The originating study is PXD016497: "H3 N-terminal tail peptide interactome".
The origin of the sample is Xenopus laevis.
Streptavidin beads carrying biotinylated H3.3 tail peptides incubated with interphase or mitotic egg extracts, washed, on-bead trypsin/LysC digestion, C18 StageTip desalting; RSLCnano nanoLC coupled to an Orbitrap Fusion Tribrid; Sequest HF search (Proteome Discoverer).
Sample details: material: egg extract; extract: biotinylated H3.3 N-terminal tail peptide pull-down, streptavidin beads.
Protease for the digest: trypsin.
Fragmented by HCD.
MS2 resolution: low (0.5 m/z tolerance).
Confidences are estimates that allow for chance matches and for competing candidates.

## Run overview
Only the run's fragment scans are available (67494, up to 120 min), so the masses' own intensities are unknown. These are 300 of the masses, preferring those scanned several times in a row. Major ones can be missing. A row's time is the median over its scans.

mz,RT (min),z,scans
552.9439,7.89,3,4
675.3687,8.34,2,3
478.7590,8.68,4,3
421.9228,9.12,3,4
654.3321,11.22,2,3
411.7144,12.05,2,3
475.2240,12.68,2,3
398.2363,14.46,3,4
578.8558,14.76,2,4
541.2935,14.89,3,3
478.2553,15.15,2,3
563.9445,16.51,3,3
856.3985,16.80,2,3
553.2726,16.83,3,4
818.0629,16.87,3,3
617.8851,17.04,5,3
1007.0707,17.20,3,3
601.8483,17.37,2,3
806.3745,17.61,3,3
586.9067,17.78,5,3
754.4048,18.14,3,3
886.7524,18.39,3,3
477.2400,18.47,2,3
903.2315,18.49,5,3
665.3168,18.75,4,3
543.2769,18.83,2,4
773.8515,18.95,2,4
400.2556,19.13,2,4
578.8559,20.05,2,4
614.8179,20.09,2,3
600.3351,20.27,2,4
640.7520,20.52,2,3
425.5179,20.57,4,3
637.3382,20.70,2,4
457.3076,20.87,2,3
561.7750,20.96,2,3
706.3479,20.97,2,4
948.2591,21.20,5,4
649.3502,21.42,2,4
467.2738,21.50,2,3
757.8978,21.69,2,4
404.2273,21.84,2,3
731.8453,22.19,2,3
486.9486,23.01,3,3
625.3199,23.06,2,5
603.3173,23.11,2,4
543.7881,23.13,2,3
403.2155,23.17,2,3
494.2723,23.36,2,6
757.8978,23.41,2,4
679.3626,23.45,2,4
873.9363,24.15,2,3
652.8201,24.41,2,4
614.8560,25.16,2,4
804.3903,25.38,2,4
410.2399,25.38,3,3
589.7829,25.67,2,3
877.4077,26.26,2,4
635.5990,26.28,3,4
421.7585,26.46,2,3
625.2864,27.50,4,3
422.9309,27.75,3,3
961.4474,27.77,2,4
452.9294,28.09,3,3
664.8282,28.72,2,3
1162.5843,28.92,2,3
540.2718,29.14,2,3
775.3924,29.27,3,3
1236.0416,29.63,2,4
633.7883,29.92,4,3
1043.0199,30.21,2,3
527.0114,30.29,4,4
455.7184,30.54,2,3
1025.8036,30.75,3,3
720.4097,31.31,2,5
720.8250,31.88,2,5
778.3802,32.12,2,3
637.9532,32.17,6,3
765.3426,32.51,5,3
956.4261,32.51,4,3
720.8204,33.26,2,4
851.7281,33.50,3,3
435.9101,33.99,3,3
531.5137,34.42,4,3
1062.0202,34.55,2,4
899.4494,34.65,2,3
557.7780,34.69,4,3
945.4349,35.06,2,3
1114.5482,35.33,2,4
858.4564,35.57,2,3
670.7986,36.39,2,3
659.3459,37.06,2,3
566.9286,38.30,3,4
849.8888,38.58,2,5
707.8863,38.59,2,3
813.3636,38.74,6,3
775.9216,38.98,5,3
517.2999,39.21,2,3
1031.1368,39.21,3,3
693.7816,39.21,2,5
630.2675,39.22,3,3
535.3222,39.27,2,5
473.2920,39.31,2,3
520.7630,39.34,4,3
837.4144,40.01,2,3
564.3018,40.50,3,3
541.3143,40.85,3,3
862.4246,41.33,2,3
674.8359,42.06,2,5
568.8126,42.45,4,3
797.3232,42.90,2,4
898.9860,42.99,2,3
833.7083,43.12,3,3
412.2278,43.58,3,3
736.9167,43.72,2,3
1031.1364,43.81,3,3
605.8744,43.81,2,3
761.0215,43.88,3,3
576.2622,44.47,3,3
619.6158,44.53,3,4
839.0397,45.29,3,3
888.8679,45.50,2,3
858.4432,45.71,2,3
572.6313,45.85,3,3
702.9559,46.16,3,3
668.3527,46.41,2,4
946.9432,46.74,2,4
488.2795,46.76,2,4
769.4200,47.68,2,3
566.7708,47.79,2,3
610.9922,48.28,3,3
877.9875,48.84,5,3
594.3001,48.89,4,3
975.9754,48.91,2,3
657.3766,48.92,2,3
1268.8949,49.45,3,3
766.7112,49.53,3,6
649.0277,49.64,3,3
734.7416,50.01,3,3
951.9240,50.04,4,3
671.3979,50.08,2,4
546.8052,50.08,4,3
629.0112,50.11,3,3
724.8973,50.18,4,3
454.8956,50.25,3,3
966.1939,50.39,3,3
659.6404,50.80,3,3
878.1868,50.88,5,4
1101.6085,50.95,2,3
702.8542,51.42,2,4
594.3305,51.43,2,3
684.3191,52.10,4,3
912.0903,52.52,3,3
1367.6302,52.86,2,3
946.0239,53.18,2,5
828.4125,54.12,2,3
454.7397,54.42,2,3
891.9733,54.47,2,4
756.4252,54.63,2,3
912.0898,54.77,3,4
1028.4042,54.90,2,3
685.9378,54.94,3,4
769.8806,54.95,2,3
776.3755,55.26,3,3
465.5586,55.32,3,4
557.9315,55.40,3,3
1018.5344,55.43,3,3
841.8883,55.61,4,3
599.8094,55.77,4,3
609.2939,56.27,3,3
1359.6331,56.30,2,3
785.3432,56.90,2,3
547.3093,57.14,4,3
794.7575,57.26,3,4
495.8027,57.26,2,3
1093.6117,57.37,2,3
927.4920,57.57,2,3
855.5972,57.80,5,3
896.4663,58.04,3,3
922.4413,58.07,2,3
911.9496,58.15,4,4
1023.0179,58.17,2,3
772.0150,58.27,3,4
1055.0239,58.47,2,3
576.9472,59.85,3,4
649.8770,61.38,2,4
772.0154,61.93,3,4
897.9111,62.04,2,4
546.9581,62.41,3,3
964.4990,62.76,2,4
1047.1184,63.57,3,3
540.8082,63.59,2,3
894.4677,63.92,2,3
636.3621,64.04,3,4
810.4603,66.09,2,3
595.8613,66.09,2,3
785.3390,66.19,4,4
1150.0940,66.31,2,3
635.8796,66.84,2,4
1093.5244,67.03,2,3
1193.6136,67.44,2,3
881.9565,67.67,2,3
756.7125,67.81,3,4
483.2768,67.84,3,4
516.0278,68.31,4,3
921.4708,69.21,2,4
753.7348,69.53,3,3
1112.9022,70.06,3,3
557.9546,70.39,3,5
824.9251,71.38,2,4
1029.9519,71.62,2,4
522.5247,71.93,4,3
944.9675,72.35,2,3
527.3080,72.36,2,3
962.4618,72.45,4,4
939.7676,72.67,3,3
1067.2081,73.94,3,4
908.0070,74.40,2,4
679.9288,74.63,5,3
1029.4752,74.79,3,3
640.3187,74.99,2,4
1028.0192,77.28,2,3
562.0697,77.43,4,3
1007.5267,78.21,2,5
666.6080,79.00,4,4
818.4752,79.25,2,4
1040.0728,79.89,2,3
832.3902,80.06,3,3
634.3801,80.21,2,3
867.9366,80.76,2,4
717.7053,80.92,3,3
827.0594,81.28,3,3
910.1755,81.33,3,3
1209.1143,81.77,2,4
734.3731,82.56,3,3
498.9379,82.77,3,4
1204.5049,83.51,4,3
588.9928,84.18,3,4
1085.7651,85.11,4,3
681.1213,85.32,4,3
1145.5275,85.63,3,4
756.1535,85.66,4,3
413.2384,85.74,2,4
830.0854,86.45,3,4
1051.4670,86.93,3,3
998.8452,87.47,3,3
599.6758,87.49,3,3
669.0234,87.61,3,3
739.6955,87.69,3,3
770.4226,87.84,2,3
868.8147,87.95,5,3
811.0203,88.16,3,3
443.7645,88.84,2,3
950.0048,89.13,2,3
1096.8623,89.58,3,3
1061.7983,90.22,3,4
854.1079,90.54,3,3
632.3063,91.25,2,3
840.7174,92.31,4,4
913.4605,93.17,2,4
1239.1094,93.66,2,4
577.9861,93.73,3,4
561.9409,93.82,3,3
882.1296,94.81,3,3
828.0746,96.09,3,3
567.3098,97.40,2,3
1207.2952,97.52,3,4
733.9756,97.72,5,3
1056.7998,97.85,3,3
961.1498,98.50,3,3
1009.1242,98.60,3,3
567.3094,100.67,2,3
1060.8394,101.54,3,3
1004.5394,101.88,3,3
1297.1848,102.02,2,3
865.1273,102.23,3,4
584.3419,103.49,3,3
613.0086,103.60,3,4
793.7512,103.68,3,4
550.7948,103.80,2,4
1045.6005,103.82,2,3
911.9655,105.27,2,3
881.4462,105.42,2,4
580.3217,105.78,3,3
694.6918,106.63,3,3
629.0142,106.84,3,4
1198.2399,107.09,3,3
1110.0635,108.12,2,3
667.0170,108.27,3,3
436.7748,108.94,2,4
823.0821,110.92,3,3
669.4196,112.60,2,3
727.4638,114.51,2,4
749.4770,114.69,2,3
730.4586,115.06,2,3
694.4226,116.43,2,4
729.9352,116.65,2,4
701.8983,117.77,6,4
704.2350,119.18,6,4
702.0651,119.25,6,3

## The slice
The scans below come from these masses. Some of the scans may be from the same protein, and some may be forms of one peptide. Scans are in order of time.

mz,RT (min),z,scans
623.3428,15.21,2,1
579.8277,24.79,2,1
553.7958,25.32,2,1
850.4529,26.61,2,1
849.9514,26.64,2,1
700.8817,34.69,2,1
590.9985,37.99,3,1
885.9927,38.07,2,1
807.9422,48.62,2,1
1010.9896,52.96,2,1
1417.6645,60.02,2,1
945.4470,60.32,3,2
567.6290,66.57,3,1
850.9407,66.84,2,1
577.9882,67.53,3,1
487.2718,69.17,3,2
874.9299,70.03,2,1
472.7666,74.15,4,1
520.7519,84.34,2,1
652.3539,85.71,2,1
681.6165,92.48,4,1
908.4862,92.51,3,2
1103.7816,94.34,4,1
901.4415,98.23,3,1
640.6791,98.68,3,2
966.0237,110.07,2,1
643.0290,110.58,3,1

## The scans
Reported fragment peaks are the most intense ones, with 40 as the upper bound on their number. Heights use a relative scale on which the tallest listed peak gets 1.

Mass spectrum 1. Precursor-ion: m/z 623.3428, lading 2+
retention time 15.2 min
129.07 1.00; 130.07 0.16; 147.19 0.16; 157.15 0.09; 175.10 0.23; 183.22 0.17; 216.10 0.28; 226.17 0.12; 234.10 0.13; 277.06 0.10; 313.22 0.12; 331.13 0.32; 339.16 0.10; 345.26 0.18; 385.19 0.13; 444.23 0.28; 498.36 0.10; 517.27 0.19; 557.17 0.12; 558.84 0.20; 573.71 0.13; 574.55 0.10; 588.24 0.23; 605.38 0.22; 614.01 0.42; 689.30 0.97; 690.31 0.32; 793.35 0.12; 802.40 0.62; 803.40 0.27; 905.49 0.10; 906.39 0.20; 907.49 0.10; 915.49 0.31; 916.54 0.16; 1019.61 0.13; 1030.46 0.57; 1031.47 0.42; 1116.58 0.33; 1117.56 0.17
Likeliest peptide: SKDLITAGDAVR (99%)
Fragment matches: [(157.15, "y1-H2O"), (175.10, "y1"), (216.10, "b2"), (313.22, "b3-H2O"), (331.13, "b3"), (345.26, "y3 or y7^2"), (444.23, "b4"), (517.27, "y5"), (557.17, "b5"), (588.24, "y6"), (614.01, "precursor-H2O^2"), (689.30, "y7"), (690.31, "y7 M+1"), (802.40, "y8"), (803.40, "y8 M+1"), (915.49, "y9"), (916.54, "y9 M+1"), (1030.46, "y10"), (1031.47, "y10 M+1")]

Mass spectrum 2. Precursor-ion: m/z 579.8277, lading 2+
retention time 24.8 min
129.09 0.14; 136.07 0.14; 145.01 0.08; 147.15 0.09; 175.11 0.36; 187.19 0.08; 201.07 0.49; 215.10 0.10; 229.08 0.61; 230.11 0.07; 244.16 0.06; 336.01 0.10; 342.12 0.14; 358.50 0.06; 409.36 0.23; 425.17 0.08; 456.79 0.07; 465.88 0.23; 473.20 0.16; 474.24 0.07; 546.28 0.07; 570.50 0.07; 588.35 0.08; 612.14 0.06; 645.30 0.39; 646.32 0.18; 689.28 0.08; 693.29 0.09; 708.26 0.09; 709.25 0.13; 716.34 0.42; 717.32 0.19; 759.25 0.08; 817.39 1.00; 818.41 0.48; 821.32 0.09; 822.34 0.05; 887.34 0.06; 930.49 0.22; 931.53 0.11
Likeliest peptide: DLITAGDAVRK (99%)
Fragment matches: [(129.09, "y1-H2O"), (147.15, "y1"), (201.07, "a2"), (229.08, "b2"), (342.12, "b3"), (409.36, "y8^2"), (425.17, "b4-H2O"), (456.79, "y9-H2O^2"), (465.88, "y9^2"), (473.20, "y4"), (588.35, "y5"), (645.30, "y6"), (646.32, "y6 M+1"), (716.34, "y7"), (717.32, "y7 M+1"), (817.39, "y8"), (818.41, "y8 M+1"), (930.49, "y9"), (931.53, "y9 M+1")]

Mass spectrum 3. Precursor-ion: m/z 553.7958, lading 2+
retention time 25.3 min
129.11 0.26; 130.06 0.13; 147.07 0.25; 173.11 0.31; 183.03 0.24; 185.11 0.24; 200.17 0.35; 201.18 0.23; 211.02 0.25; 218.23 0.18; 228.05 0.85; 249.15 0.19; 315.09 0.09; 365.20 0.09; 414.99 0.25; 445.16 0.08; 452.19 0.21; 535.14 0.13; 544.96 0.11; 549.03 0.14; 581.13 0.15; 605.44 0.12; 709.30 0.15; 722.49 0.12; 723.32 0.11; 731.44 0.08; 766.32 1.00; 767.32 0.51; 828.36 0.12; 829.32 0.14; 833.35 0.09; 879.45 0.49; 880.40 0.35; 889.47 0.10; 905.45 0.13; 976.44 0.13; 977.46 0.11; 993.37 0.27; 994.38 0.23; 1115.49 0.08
Likeliest peptide: INIGQEYAAK (99%)
Fragment matches: [(129.11, "y1-H2O"), (147.07, "y1"), (200.17, "a2"), (211.02, "b2-NH3"), (218.23, "y2"), (228.05, "b2"), (452.19, "y4"), (544.96, "precursor-H2O^2"), (581.13, "y5"), (709.30, "y6"), (766.32, "y7"), (767.32, "y7 M+1"), (879.45, "y8"), (880.40, "y8 M+1"), (889.47, "b8"), (976.44, "y9-NH3"), (993.37, "y9")]

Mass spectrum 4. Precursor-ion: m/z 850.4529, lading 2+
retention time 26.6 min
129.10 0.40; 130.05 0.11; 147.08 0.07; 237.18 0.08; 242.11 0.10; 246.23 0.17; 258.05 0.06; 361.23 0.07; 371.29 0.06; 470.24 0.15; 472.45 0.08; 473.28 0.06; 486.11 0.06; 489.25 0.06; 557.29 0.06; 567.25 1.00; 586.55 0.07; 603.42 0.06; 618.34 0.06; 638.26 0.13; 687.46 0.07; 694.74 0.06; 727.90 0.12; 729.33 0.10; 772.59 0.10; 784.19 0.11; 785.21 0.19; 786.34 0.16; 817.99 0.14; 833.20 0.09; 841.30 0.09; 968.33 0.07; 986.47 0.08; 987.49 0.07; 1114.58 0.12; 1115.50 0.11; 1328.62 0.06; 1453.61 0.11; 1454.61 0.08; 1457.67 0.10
Likeliest peptide: IKETLKEFYGEDVK selected as M+1 (99%)
Fragment matches: [(129.10, "y1-H2O"), (147.08, "y1"), (242.11, "b2"), (246.23, "y2"), (361.23, "y3"), (371.29, "b3"), (557.29, "a5"), (567.25, "b5-H2O"), (729.33, "y12^2"), (841.30, "precursor-H2O^2"), (968.33, "y8-H2O"), (986.47, "y8"), (1114.58, "y9"), (1328.62, "y11"), (1453.61, "b12"), (1454.61, "b12 M+1"), (1457.67, "y12")]

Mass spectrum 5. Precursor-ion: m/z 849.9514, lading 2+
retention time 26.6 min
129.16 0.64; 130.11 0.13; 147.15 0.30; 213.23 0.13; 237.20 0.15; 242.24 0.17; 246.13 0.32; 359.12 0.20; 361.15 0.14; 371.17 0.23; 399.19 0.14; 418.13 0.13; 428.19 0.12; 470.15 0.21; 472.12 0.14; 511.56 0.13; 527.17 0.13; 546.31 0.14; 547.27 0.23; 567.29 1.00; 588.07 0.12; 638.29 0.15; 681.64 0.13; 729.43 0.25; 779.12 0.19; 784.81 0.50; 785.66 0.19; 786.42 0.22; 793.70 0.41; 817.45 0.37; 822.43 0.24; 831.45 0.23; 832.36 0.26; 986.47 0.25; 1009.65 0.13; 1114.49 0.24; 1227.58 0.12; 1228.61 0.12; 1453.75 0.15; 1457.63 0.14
Likeliest peptide: IKETLKEFYGEDVK (99%)
Fragment matches: [(129.16, "y1-H2O"), (147.15, "y1"), (242.24, "b2"), (246.13, "y2"), (361.15, "y3"), (371.17, "b3"), (547.27, "y5"), (567.29, "b5-H2O"), (729.43, "y12^2"), (793.70, "y13^2"), (986.47, "y8"), (1114.49, "y9"), (1227.58, "y10"), (1228.61, "y10 M+1"), (1453.75, "b12"), (1457.63, "y12")]

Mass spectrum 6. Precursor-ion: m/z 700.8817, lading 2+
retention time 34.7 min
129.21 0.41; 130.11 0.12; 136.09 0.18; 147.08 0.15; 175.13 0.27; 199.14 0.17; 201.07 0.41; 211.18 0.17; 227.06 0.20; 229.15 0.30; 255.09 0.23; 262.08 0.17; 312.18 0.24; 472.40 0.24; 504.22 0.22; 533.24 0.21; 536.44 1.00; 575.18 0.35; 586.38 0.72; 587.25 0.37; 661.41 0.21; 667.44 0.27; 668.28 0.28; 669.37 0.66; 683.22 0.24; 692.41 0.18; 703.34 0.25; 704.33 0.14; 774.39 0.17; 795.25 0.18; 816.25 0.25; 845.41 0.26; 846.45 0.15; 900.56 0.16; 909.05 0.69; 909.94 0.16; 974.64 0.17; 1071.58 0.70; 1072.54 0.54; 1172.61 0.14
Likeliest peptide: EVTPEALQMVKR (99%)
Fragment matches: [(175.13, "y1"), (201.07, "a2"), (211.18, "b2-H2O"), (229.15, "b2"), (312.18, "b3-H2O"), (533.24, "y4"), (536.44, "y9^2"), (661.41, "y5"), (774.39, "y6"), (845.41, "y7"), (846.45, "y7 M+1"), (974.64, "y8"), (1071.58, "y9"), (1072.54, "y9 M+1"), (1172.61, "y10")]

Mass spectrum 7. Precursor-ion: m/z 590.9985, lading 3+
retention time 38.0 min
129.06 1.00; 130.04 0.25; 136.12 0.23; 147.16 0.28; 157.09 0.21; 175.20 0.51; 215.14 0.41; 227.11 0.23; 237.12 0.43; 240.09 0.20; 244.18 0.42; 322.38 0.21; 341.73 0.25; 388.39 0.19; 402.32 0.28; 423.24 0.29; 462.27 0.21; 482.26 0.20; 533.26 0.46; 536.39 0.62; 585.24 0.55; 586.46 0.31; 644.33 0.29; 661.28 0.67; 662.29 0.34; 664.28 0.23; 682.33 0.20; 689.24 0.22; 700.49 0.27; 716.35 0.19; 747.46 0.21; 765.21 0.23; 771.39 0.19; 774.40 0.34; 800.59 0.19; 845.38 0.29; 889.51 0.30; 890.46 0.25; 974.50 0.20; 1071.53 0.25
Against scan 6, this peptide measures about 370.22 Da heavier. The peaks in common include scan 6's y1, y4, y5, y6, y7, y8, y9 and y9^2.
Likeliest peptide: ELKEVTPEALQMVKR (99%)
Fragment matches: [(157.09, "y1-H2O"), (175.20, "y1"), (215.14, "a2"), (402.32, "y3"), (423.24, "y7^2"), (482.26, "b4-H2O"), (533.26, "y4"), (536.39, "y9^2"), (585.24, "precursor-H2O^3"), (644.33, "y5-NH3"), (661.28, "y5"), (662.29, "y5 M+1"), (682.33, "b6-H2O"), (700.49, "b6"), (765.21, "y13^2"), (774.40, "y6"), (845.38, "y7"), (974.50, "y8"), (1071.53, "y9")]

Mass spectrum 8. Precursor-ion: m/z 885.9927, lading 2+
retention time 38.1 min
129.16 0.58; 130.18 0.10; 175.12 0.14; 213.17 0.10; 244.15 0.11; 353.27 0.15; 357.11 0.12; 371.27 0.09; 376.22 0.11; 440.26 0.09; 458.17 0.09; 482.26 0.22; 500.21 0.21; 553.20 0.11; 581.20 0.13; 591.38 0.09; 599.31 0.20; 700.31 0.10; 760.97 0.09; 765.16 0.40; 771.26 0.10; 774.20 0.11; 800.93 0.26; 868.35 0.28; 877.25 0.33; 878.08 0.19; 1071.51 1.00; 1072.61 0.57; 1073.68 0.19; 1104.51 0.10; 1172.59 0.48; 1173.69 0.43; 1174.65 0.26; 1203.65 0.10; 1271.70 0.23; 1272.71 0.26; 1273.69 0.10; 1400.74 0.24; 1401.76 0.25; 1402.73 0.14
Same neutral mass as scan 7, in a different charge state and at about the same time. The peaks in common include scan 7's b6, y1, y9 and y13^2.
Likeliest peptide: ELKEVTPEALQMVKR (99%)
Fragment matches: [(175.12, "y1"), (353.27, "b3-H2O"), (371.27, "b3"), (482.26, "b4-H2O"), (500.21, "b4"), (581.20, "b5-H2O"), (599.31, "b5"), (700.31, "b6"), (765.16, "y13^2"), (877.25, "precursor-H2O^2"), (1071.51, "y9"), (1072.61, "y9 M+1"), (1172.59, "y10"), (1173.69, "y10 M+1"), (1271.70, "y11"), (1400.74, "y12"), (1401.76, "y12 M+1")]

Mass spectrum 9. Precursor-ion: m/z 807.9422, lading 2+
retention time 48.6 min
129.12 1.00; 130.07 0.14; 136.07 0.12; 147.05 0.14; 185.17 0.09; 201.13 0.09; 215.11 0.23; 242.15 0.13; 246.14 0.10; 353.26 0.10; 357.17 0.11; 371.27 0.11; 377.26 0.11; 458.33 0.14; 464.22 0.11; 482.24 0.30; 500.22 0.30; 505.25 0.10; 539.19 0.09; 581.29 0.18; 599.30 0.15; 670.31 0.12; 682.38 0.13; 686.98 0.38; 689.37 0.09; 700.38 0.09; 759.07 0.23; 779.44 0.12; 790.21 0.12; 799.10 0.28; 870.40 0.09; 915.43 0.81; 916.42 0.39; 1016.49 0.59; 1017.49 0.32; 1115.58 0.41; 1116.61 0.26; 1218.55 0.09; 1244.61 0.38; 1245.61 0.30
Against scan 8, the neutral mass is about 156.10 Da lighter. Recurring here: that scan's b3, b4, b5 and b6. Shifted by that mass, divided by the ion's charge: scan 8's y9 to 915.43 (y8 here), y10 to 1016.49 (y9 here), y11 to 1115.58 (y10 here), y12 to 1244.61 (y11 here), y13^2 to 686.98 (y12^2 here).
Likeliest peptide: ELKEVTPEALQMVK (99%)
Fragment matches: [(129.12, "y1-H2O"), (147.05, "y1"), (215.11, "a2"), (246.14, "y2"), (353.26, "b3-H2O"), (371.27, "b3"), (377.26, "y3"), (458.33, "y8^2"), (482.24, "b4-H2O"), (500.22, "b4"), (505.25, "y4"), (581.29, "b5-H2O"), (599.30, "b5"), (682.38, "b6-H2O"), (686.98, "y12^2"), (689.37, "y6"), (700.38, "b6"), (779.44, "b7-H2O"), (799.10, "precursor-H2O^2"), (915.43, "y8"), (916.42, "y8 M+1"), (1016.49, "y9"), (1017.49, "y9 M+1"), (1115.58, "y10"), (1116.61, "y10 M+1"), (1244.61, "y11"), (1245.61, "y11 M+1")]

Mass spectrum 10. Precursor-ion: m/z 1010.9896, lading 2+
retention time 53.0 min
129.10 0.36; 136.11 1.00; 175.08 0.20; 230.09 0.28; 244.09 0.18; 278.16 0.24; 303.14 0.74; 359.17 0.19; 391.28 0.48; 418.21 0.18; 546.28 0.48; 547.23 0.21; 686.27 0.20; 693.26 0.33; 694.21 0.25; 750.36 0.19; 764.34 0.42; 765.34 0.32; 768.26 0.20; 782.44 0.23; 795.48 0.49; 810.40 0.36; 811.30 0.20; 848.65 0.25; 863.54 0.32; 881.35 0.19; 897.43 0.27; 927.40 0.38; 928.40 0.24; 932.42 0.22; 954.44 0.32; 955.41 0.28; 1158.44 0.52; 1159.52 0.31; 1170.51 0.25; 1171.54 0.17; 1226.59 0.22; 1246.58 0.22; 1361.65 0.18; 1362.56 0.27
Likeliest peptide: TKEVYELPEHPGC[+47.9847]VLMK (85%)
Fragment matches: [(129.10, "y1-H2O"), (136.11, "imm Y"), (230.09, "b2"), (278.16, "y2"), (359.17, "b3"), (391.28, "y3"), (750.36, "b6"), (782.44, "y13^2"), (795.48, "y7"), (863.54, "b7"), (932.42, "y8"), (1158.44, "y10"), (1159.52, "y10 M+1"), (1226.59, "b10"), (1362.56, "b12-H2O")]

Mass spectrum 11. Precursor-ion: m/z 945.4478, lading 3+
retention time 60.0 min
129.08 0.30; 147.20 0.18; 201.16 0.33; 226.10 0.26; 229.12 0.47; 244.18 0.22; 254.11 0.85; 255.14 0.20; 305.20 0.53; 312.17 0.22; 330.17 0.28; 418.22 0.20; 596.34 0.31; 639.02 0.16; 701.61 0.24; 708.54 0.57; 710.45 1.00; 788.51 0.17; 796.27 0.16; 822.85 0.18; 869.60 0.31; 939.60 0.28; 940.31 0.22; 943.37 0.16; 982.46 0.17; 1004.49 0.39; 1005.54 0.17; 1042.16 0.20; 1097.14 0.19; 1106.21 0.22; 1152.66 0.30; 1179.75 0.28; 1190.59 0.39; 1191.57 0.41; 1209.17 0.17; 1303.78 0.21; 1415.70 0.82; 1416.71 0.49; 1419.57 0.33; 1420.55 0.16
Likeliest peptide: VETFFKDDANHDPQWSEEQLISAK (99%)
Fragment matches: [(129.08, "y1-H2O"), (147.20, "y1"), (201.16, "a2"), (229.12, "b2"), (305.20, "y3"), (312.17, "b3-H2O"), (330.17, "b3"), (418.22, "y4"), (701.61, "b12-H2O^2 or b12-NH3^2"), (708.54, "y12^2"), (710.45, "b12^2"), (788.51, "y7"), (822.85, "b14^2"), (869.60, "y22^3"), (939.60, "precursor-H2O^3"), (982.46, "b8"), (1004.49, "y9"), (1005.54, "y9 M+1"), (1042.16, "y18^2"), (1097.14, "y19-H2O^2"), (1106.21, "y19^2"), (1152.66, "b19^2"), (1179.75, "y20^2"), (1190.59, "y10"), (1209.17, "b20^2"), (1303.78, "y22^2"), (1415.70, "y12"), (1416.71, "y12 M+1"), (1419.57, "b12"), (1420.55, "b12 M+1")]

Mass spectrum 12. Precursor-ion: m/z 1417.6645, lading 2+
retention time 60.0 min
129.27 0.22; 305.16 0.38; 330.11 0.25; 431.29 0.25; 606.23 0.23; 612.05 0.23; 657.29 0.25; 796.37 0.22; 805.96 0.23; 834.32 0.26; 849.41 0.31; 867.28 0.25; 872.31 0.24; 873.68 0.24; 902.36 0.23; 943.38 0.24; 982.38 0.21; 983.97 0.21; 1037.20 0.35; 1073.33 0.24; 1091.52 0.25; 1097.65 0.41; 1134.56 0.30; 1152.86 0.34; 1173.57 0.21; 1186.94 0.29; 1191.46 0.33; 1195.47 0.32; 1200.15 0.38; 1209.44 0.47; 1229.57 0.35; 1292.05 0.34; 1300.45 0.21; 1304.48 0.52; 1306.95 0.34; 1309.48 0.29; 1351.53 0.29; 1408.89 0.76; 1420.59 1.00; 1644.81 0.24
Same neutral mass as scan 11, in a different charge state and at about the same time. Recurring here: that scan's b3, b8, b20^2 and y3.
Likeliest peptide: VETFFKDDANHDPQWSEEQLISAK (90%)
Fragment matches: [(305.16, "y3"), (330.11, "b3"), (606.23, "b5-H2O"), (834.32, "y14^2"), (849.41, "b7-H2O"), (867.28, "b7"), (982.38, "b8"), (1173.57, "y10-NH3"), (1209.44, "b20^2"), (1304.48, "b11"), (1408.89, "precursor-H2O^2"), (1644.81, "b14")]

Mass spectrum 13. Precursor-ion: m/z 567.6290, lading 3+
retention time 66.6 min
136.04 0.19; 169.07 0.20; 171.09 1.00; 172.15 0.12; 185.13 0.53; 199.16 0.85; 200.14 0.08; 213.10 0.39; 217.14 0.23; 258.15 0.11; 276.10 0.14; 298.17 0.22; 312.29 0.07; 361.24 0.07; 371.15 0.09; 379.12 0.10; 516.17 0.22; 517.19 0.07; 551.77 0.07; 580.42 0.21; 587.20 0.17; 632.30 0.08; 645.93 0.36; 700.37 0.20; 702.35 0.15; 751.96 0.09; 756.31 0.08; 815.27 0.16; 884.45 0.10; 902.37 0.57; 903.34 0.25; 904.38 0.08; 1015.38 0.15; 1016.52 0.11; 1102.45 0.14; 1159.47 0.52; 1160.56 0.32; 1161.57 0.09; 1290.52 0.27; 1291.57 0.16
Likeliest peptide: VVVLMGSISDLAHCEK (99%)
Fragment matches: [(171.09, "a2"), (199.16, "b2"), (258.15, "y2-H2O"), (276.10, "y2"), (298.17, "b3"), (361.24, "y3-H2O"), (379.12, "y3"), (516.17, "y4"), (517.19, "y4 M+1"), (551.77, "y10^2"), (580.42, "y11^2"), (587.20, "y5"), (645.93, "y12^2"), (700.37, "y6"), (702.35, "y13^2"), (751.96, "y14^2"), (815.27, "y7"), (902.37, "y8"), (903.34, "y8 M+1"), (1015.38, "y9"), (1016.52, "y9 M+1"), (1102.45, "y10"), (1159.47, "y11"), (1160.56, "y11 M+1"), (1290.52, "y12"), (1291.57, "y12 M+1")]

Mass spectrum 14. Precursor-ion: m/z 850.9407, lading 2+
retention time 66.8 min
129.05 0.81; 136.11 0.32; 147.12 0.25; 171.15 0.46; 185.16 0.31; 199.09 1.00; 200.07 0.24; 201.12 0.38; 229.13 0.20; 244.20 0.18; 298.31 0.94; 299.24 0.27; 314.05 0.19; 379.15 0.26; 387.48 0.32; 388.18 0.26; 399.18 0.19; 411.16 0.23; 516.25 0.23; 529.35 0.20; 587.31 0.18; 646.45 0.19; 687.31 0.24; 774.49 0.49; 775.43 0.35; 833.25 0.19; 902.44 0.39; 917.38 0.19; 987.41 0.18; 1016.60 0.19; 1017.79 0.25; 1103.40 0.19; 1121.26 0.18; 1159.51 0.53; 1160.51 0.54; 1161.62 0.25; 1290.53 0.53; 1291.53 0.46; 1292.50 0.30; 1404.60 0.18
The same neutral mass as scan 13, at another charge and at about the same time. The peaks in common include scan 13's b2, b3, y3, y4, y5, y8, y11 and y12.
Likeliest peptide: VVVLMGSISDLAHCEK (99%)
Fragment matches: [(129.05, "y1-H2O"), (147.12, "y1"), (171.15, "a2"), (199.09, "b2"), (298.31, "b3"), (379.15, "y3"), (411.16, "b4"), (516.25, "y4"), (587.31, "y5"), (902.44, "y8"), (1159.51, "y11"), (1290.53, "y12"), (1291.53, "y12 M+1")]

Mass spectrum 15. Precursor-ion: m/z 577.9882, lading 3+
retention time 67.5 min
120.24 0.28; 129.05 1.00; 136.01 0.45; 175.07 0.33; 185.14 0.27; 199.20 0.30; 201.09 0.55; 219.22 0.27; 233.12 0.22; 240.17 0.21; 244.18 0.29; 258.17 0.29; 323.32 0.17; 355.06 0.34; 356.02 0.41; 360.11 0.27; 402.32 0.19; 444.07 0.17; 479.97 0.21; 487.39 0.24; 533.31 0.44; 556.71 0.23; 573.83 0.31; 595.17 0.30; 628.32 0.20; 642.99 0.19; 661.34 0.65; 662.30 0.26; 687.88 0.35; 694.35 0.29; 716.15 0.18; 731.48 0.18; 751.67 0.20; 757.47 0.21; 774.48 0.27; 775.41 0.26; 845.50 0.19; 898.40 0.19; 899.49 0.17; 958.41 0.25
Likeliest peptide: DLKEVTAEALQMVKR selected as M+1 (99%)
Fragment matches: [(175.07, "y1"), (201.09, "a2"), (402.32, "y3"), (444.07, "b8^2"), (533.31, "y4"), (573.83, "y10^2"), (661.34, "y5"), (662.30, "y5 M+1"), (687.88, "y12^2"), (757.47, "b7"), (774.48, "y6"), (845.50, "y7")]

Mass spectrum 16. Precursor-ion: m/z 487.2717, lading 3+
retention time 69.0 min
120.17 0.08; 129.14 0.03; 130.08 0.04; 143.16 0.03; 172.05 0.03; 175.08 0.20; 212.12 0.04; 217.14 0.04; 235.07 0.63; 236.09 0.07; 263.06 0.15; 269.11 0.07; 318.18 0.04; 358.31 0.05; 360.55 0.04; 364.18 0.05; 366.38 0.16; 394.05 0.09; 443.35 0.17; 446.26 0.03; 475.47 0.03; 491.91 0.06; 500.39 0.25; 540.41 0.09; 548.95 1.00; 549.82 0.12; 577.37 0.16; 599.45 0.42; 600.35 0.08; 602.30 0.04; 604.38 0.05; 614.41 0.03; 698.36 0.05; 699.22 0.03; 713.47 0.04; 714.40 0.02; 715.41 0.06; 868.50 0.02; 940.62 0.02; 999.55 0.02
Likeliest peptide: DFTPNGIIASLRR (99%)
Fragment matches: [(120.17, "imm F"), (175.08, "y1"), (235.07, "a2"), (263.06, "b2"), (358.31, "y6^2"), (366.38, "y10^3"), (394.05, "y11-H2O^3"), (443.35, "y8^2"), (500.39, "y9^2"), (548.95, "y10^2"), (599.45, "y11^2"), (602.30, "y5"), (698.36, "y6-NH3"), (715.41, "y6"), (868.50, "y8-NH3"), (999.55, "y9")]

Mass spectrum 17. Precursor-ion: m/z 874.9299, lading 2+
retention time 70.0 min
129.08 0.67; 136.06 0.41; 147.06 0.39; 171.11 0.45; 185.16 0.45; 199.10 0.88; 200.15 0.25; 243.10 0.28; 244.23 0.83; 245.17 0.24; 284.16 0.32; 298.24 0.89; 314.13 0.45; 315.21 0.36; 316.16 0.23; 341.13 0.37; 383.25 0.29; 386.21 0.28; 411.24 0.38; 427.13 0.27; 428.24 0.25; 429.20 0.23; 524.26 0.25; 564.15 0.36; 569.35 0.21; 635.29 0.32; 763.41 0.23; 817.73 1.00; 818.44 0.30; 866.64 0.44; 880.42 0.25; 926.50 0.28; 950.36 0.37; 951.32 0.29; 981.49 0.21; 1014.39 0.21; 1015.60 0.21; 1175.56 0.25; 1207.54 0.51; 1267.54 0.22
Against scan 14, the neutral mass is about 47.98 Da heavier. The peaks in common include that scan's b2, b3, b4 and y1. Moved by the same mass: scan 14's y3 to 427.13, y4 to 564.15, y5 to 635.29, y8 to 950.36, y11 to 1207.54.
Likeliest peptide: VVVLMGSISDLAHC[+47.9847]EK (85%)
Fragment matches: [(129.08, "y1-H2O"), (147.06, "y1"), (171.11, "a2"), (199.10, "b2"), (298.24, "b3"), (383.25, "a4"), (411.24, "b4"), (427.13, "y3"), (524.26, "b5-H2O"), (564.15, "y4"), (635.29, "y5"), (950.36, "y8"), (951.32, "y8 M+1"), (1207.54, "y11")]

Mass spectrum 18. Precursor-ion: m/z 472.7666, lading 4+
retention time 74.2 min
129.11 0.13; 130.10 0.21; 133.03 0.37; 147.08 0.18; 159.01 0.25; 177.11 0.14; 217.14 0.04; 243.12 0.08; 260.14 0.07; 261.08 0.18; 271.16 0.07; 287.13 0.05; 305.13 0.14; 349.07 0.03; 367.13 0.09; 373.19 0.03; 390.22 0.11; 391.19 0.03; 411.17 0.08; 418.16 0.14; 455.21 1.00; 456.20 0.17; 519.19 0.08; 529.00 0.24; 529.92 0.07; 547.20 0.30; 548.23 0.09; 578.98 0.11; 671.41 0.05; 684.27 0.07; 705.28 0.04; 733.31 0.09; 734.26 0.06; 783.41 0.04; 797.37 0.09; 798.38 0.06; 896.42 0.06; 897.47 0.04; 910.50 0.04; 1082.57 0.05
Likeliest peptide: RNFEWVADRVELLLK (99%)
Fragment matches: [(129.11, "a1 or y1-H2O"), (130.10, "y1-NH3"), (147.08, "y1"), (159.01, "imm W"), (260.14, "y2"), (271.16, "b2"), (367.13, "b5^2"), (373.19, "y3"), (390.22, "a3"), (418.16, "b3"), (519.19, "a4"), (529.00, "y9^2"), (547.20, "b4"), (548.23, "b4 M+1"), (671.41, "y11^2"), (705.28, "a5"), (733.31, "b5"), (734.26, "b5 M+1")]

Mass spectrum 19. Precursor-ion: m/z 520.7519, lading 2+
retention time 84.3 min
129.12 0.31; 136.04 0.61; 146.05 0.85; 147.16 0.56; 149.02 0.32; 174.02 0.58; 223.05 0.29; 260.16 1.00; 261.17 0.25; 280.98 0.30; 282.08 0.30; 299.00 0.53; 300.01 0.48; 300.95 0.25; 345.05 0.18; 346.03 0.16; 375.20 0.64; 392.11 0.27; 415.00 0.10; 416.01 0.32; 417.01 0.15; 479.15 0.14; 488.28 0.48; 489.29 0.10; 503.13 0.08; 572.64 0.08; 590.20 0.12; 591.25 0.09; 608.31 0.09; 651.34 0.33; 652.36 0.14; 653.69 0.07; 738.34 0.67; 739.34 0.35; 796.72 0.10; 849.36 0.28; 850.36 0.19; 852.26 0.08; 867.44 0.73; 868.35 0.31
Likeliest peptide: [+42.0106]-MESYLDLK (99%)
Fragment matches: [(129.12, "y1-H2O"), (136.04, "imm Y"), (146.05, "a1"), (174.02, "b1"), (260.16, "y2"), (375.20, "y3"), (488.28, "y4"), (489.29, "y4 M+1"), (651.34, "y5"), (652.36, "y5 M+1"), (738.34, "y6"), (739.34, "y6 M+1"), (849.36, "y7-H2O"), (867.44, "y7"), (868.35, "y7 M+1")]

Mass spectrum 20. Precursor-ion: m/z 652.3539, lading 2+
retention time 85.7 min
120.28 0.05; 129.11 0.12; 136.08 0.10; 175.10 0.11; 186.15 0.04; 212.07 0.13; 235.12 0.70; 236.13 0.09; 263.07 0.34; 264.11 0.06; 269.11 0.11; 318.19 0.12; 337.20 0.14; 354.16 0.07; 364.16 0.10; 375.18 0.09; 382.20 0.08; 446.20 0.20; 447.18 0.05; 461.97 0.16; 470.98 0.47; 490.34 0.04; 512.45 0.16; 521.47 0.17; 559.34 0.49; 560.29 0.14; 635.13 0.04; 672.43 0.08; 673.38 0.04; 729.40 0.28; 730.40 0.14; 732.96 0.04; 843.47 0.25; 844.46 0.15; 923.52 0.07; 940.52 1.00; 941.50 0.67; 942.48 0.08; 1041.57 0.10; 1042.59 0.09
Relative to scan 16, the neutral mass is about 156.10 Da lighter. Shared peaks include that scan's b2 and y1. Moved by the same mass, divided by the ion's charge: scan 16's y5 to 446.20 (y4 here), y6 to 559.34 (y5 here), y9 to 843.47 (y8 here), y10^2 to 470.98 (y9^2 here), y11^2 to 521.47 (y10^2 here).
Likeliest peptide: DFTPNGIIASLR (99%)
Fragment matches: [(175.10, "y1"), (235.12, "a2"), (263.07, "b2"), (337.20, "y6^2"), (364.16, "b3"), (375.18, "y3"), (446.20, "y4"), (447.18, "y4 M+1"), (461.97, "y9-H2O^2"), (470.98, "y9^2"), (512.45, "y10-H2O^2"), (521.47, "y10^2"), (559.34, "y5"), (560.29, "y5 M+1"), (672.43, "y6"), (673.38, "y6 M+1"), (729.40, "y7"), (730.40, "y7 M+1"), (843.47, "y8"), (844.46, "y8 M+1"), (923.52, "y9-NH3"), (940.52, "y9"), (941.50, "y9 M+1"), (1041.57, "y10")]

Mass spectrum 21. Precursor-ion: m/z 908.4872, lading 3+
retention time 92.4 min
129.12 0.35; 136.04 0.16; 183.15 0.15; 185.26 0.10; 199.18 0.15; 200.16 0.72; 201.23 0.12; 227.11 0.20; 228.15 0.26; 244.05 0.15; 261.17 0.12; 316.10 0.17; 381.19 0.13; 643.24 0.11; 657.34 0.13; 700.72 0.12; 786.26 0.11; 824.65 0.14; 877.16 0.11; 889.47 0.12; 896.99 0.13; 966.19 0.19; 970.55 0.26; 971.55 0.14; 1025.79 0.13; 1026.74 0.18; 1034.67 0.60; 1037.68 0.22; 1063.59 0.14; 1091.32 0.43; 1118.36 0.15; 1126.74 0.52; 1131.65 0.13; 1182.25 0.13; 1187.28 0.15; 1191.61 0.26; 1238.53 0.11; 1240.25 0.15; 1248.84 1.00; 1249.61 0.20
Likeliest peptide: NLDEAIQFINDREKPLALYVFSK (90%)
Fragment matches: [(129.12, "y1-H2O"), (136.04, "imm Y"), (200.16, "a2"), (228.15, "b2"), (381.19, "y3"), (643.24, "y5"), (896.99, "y15^2"), (970.55, "y16^2"), (1025.79, "y17-H2O^2"), (1034.67, "y17^2"), (1037.68, "y9"), (1091.32, "y18^2"), (1126.74, "y19^2"), (1182.25, "y20-H2O^2"), (1191.61, "y20^2"), (1248.84, "y21^2")]

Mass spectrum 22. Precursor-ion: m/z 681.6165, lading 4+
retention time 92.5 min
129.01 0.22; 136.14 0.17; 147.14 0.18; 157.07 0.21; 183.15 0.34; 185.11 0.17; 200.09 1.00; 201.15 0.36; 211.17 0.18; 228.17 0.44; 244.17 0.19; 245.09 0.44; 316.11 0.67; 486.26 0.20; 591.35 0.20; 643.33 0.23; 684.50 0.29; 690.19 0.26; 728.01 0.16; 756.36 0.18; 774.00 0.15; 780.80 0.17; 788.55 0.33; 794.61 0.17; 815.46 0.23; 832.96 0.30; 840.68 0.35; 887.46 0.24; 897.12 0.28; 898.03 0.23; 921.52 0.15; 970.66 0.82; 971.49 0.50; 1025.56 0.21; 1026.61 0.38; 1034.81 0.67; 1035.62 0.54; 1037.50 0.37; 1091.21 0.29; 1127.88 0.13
The same neutral mass as scan 21, at another charge and at about the same time. Recurring here: scan 21's b2, y5, y9, y15^2, y16^2, y17^2 and y18^2.
Likeliest peptide: NLDEAIQFINDREKPLALYVFSK (99%)
Fragment matches: [(129.01, "y1-H2O"), (136.14, "imm Y"), (147.14, "y1"), (200.09, "a2"), (211.17, "b2-NH3"), (228.17, "b2"), (643.33, "y5"), (690.19, "y17^3"), (728.01, "y18^3"), (756.36, "y6"), (794.61, "y20^3"), (832.96, "y21^3"), (840.68, "y14^2"), (897.12, "y15^2"), (970.66, "y16^2"), (1025.56, "y17-H2O^2"), (1026.61, "b9-H2O"), (1034.81, "y17^2"), (1037.50, "y9"), (1091.21, "y18^2")]

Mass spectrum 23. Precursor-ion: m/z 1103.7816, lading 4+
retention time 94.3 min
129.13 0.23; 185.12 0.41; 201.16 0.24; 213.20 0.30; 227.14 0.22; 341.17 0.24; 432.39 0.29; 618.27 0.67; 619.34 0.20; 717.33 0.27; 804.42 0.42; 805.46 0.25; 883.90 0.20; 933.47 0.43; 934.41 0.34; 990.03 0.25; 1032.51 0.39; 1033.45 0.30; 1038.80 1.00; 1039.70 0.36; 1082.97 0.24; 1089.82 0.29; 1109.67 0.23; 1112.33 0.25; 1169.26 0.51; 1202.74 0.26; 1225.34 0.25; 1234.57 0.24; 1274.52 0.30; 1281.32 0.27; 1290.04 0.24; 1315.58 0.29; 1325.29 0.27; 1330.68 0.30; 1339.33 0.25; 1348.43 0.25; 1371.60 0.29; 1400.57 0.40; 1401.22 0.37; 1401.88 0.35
Likeliest peptide: unassigned

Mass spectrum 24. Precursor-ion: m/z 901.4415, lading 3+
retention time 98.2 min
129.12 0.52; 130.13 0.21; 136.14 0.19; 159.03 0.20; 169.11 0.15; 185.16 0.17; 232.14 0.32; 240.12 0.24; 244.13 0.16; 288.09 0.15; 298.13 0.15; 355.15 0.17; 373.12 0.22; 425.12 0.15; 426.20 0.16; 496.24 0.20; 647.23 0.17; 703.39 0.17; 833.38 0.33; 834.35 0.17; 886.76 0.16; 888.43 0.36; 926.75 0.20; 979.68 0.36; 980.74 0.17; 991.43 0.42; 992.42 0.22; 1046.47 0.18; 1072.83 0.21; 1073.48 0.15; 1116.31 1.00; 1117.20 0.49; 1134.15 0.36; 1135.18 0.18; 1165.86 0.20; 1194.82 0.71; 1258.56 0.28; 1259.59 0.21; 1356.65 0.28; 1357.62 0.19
Likeliest peptide: EWGVSWGERPIFPGISAWSNVDGR (90%)
Fragment matches: [(159.03, "imm W"), (232.14, "y2"), (288.09, "a2"), (298.13, "b2-H2O"), (355.15, "b3-H2O"), (373.12, "b3"), (496.24, "y9^2"), (647.23, "y6"), (703.39, "y13^2"), (833.38, "y7"), (834.35, "y7 M+1"), (886.76, "y16^2"), (979.68, "y18^2"), (991.43, "y9"), (992.42, "y9 M+1"), (1072.83, "y19^2"), (1116.31, "y20^2"), (1165.86, "y21^2"), (1258.56, "y12"), (1259.59, "y12 M+1")]

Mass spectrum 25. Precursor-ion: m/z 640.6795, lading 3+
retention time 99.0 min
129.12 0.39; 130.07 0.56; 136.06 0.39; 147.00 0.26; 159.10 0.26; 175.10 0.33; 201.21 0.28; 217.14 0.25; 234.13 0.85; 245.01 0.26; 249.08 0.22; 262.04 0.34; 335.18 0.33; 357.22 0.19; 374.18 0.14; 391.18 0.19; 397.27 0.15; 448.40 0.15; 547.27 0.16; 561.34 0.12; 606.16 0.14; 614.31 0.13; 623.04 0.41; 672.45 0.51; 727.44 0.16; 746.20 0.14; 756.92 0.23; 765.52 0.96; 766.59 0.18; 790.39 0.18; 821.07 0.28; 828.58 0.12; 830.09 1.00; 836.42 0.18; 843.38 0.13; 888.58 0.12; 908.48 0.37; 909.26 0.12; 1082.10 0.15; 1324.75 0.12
Likeliest peptide: NFEWVADRVELLLTSK (99%)
Fragment matches: [(129.12, "y1-H2O"), (130.07, "y1-NH3"), (147.00, "y1"), (159.10, "imm W"), (217.14, "y2-NH3"), (234.13, "y2"), (245.01, "b2-NH3"), (262.04, "b2"), (335.18, "y3"), (374.18, "b3-NH3 or b6^2"), (391.18, "b3"), (448.40, "y4"), (561.34, "y5"), (614.31, "y11-NH3^2 or y11-H2O^2"), (623.04, "y11^2"), (672.45, "y12^2"), (756.92, "y13-NH3^2 or y13-H2O^2"), (765.52, "y13^2"), (821.07, "y14-H2O^2"), (830.09, "y14^2")]

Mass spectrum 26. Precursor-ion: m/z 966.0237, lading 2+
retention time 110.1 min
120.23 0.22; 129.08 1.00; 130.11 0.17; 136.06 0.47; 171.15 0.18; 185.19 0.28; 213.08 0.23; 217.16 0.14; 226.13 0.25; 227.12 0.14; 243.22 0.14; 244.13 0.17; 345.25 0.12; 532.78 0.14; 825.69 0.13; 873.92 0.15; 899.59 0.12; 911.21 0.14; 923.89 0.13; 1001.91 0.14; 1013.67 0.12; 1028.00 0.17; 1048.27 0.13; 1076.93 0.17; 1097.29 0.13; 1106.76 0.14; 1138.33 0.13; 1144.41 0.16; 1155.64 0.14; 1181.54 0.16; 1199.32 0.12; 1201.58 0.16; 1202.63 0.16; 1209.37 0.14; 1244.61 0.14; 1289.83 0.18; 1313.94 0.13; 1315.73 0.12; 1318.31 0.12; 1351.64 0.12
Likeliest peptide: not identified

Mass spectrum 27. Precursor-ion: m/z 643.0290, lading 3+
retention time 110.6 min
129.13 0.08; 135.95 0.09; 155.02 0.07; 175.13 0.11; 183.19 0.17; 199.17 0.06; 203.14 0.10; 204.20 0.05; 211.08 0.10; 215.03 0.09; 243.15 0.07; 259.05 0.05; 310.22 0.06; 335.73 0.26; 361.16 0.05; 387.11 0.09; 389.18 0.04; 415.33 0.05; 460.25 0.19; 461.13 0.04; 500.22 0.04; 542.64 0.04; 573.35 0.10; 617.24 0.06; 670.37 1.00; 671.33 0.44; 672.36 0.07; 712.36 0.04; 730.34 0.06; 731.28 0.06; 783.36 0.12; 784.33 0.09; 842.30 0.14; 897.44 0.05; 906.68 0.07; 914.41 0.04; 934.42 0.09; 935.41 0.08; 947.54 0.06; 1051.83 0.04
Likeliest peptide: VMQEEIFGPLLPIVSVR (99%)
Fragment matches: [(175.13, "y1"), (203.14, "a2"), (335.73, "y6^2"), (361.16, "y3"), (460.25, "y4"), (461.13, "y4 M+1"), (573.35, "y5"), (617.24, "b5"), (670.37, "y6"), (671.33, "y6 M+1"), (712.36, "b6-H2O"), (730.34, "b6"), (783.36, "y7"), (914.41, "y16^2"), (934.42, "b8")]

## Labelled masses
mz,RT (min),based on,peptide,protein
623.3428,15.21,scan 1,SKDLITAGDAVR,Phosphoribosylaminoimidazole carboxylase (A0A974DX35)
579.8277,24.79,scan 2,DLITAGDAVRK,Phosphoribosylaminoimidazole carboxylase (A0A974DX35)
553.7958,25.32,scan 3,INIGQEYAAK,camk2d
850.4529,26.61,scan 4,IKETLKEFYGEDVK selected as M+1,aldh3a2.S
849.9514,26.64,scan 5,IKETLKEFYGEDVK,aldh3a2.S
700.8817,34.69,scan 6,EVTPEALQMVKR,Phosphoribosylaminoimidazole carboxylase (A0A974DX35)
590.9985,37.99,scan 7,ELKEVTPEALQMVKR,Phosphoribosylaminoimidazole carboxylase (A0A974DX35)
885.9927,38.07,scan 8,ELKEVTPEALQMVKR,Phosphoribosylaminoimidazole carboxylase (A0A974DX35)
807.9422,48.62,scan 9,ELKEVTPEALQMVK,Phosphoribosylaminoimidazole carboxylase (A0A974DX35)
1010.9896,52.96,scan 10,TKEVYELPEHPGC[+47.9847]VLMK,Phosphoribosylaminoimidazole carboxylase (A0A974DX35)
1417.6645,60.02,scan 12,VETFFKDDANHDPQWSEEQLISAK,Phosphoribosylaminoimidazole carboxylase (A0A974DX35)
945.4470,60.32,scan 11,VETFFKDDANHDPQWSEEQLISAK,Phosphoribosylaminoimidazole carboxylase (A0A974DX35)
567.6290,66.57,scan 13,VVVLMGSISDLAHCEK,Phosphoribosylaminoimidazole carboxylase (A0A974DX35)
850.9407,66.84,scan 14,VVVLMGSISDLAHCEK,Phosphoribosylaminoimidazole carboxylase (A0A974DX35)
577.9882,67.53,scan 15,DLKEVTAEALQMVKR selected as M+1,a variant or close relative of Phosphoribosylaminoimidazole carboxylase (A0A974DX35)
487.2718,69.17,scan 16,DFTPNGIIASLRR,"ATP synthase F(0) complex subunit f, mitochondrial (A0A974H1W9)"
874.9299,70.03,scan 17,VVVLMGSISDLAHC[+47.9847]EK,Phosphoribosylaminoimidazole carboxylase (A0A974DX35)
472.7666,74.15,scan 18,RNFEWVADRVELLLK,Phosphoribosylaminoimidazole carboxylase (A0A974DX35)
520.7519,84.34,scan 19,[+42.0106]-MESYLDLK,a variant or close relative of Phosphoribosylaminoimidazole carboxylase (A0A974DX35)
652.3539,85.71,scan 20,DFTPNGIIASLR,"ATP synthase F(0) complex subunit f, mitochondrial (A0A974H1W9)"
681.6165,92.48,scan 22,NLDEAIQFINDREKPLALYVFSK,aldh3a2.S
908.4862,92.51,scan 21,NLDEAIQFINDREKPLALYVFSK,aldh3a2.S
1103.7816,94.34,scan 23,no label,-
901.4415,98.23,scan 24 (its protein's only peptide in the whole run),EWGVSWGERPIFPGISAWSNVDGR,mtdh.L (rests on one peptide)
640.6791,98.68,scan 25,NFEWVADRVELLLTSK,a variant or close relative of Phosphoribosylaminoimidazole carboxylase (A0A974DX35)
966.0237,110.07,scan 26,no label,-
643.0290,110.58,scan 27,VMQEEIFGPLLPIVSVR,aldh3a2.S

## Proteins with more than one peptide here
- Scans 1, 2, 6, 7, 8, 9, 10, 11, 12, 13, 14, 15, 17, 18, 19 and 25: 12 peptides of Phosphoribosylaminoimidazole carboxylase (XELAEV_18005305mg, A0A974DX35) or of its close relatives.
- Scans 4, 5, 21, 22 and 27: 3 peptides of Aldehyde dehydrogenase (aldh3a2.S, Q6GR28). These scans cover residues 261-274 and 327-366 of its 506 residues.
- Scans 16 and 20: 2 peptides of ATP synthase F(0) complex subunit f, mitochondrial (XELAEV_18047438mg, A0A974H1W9). These scans cover residues 29-41 of its 89 residues.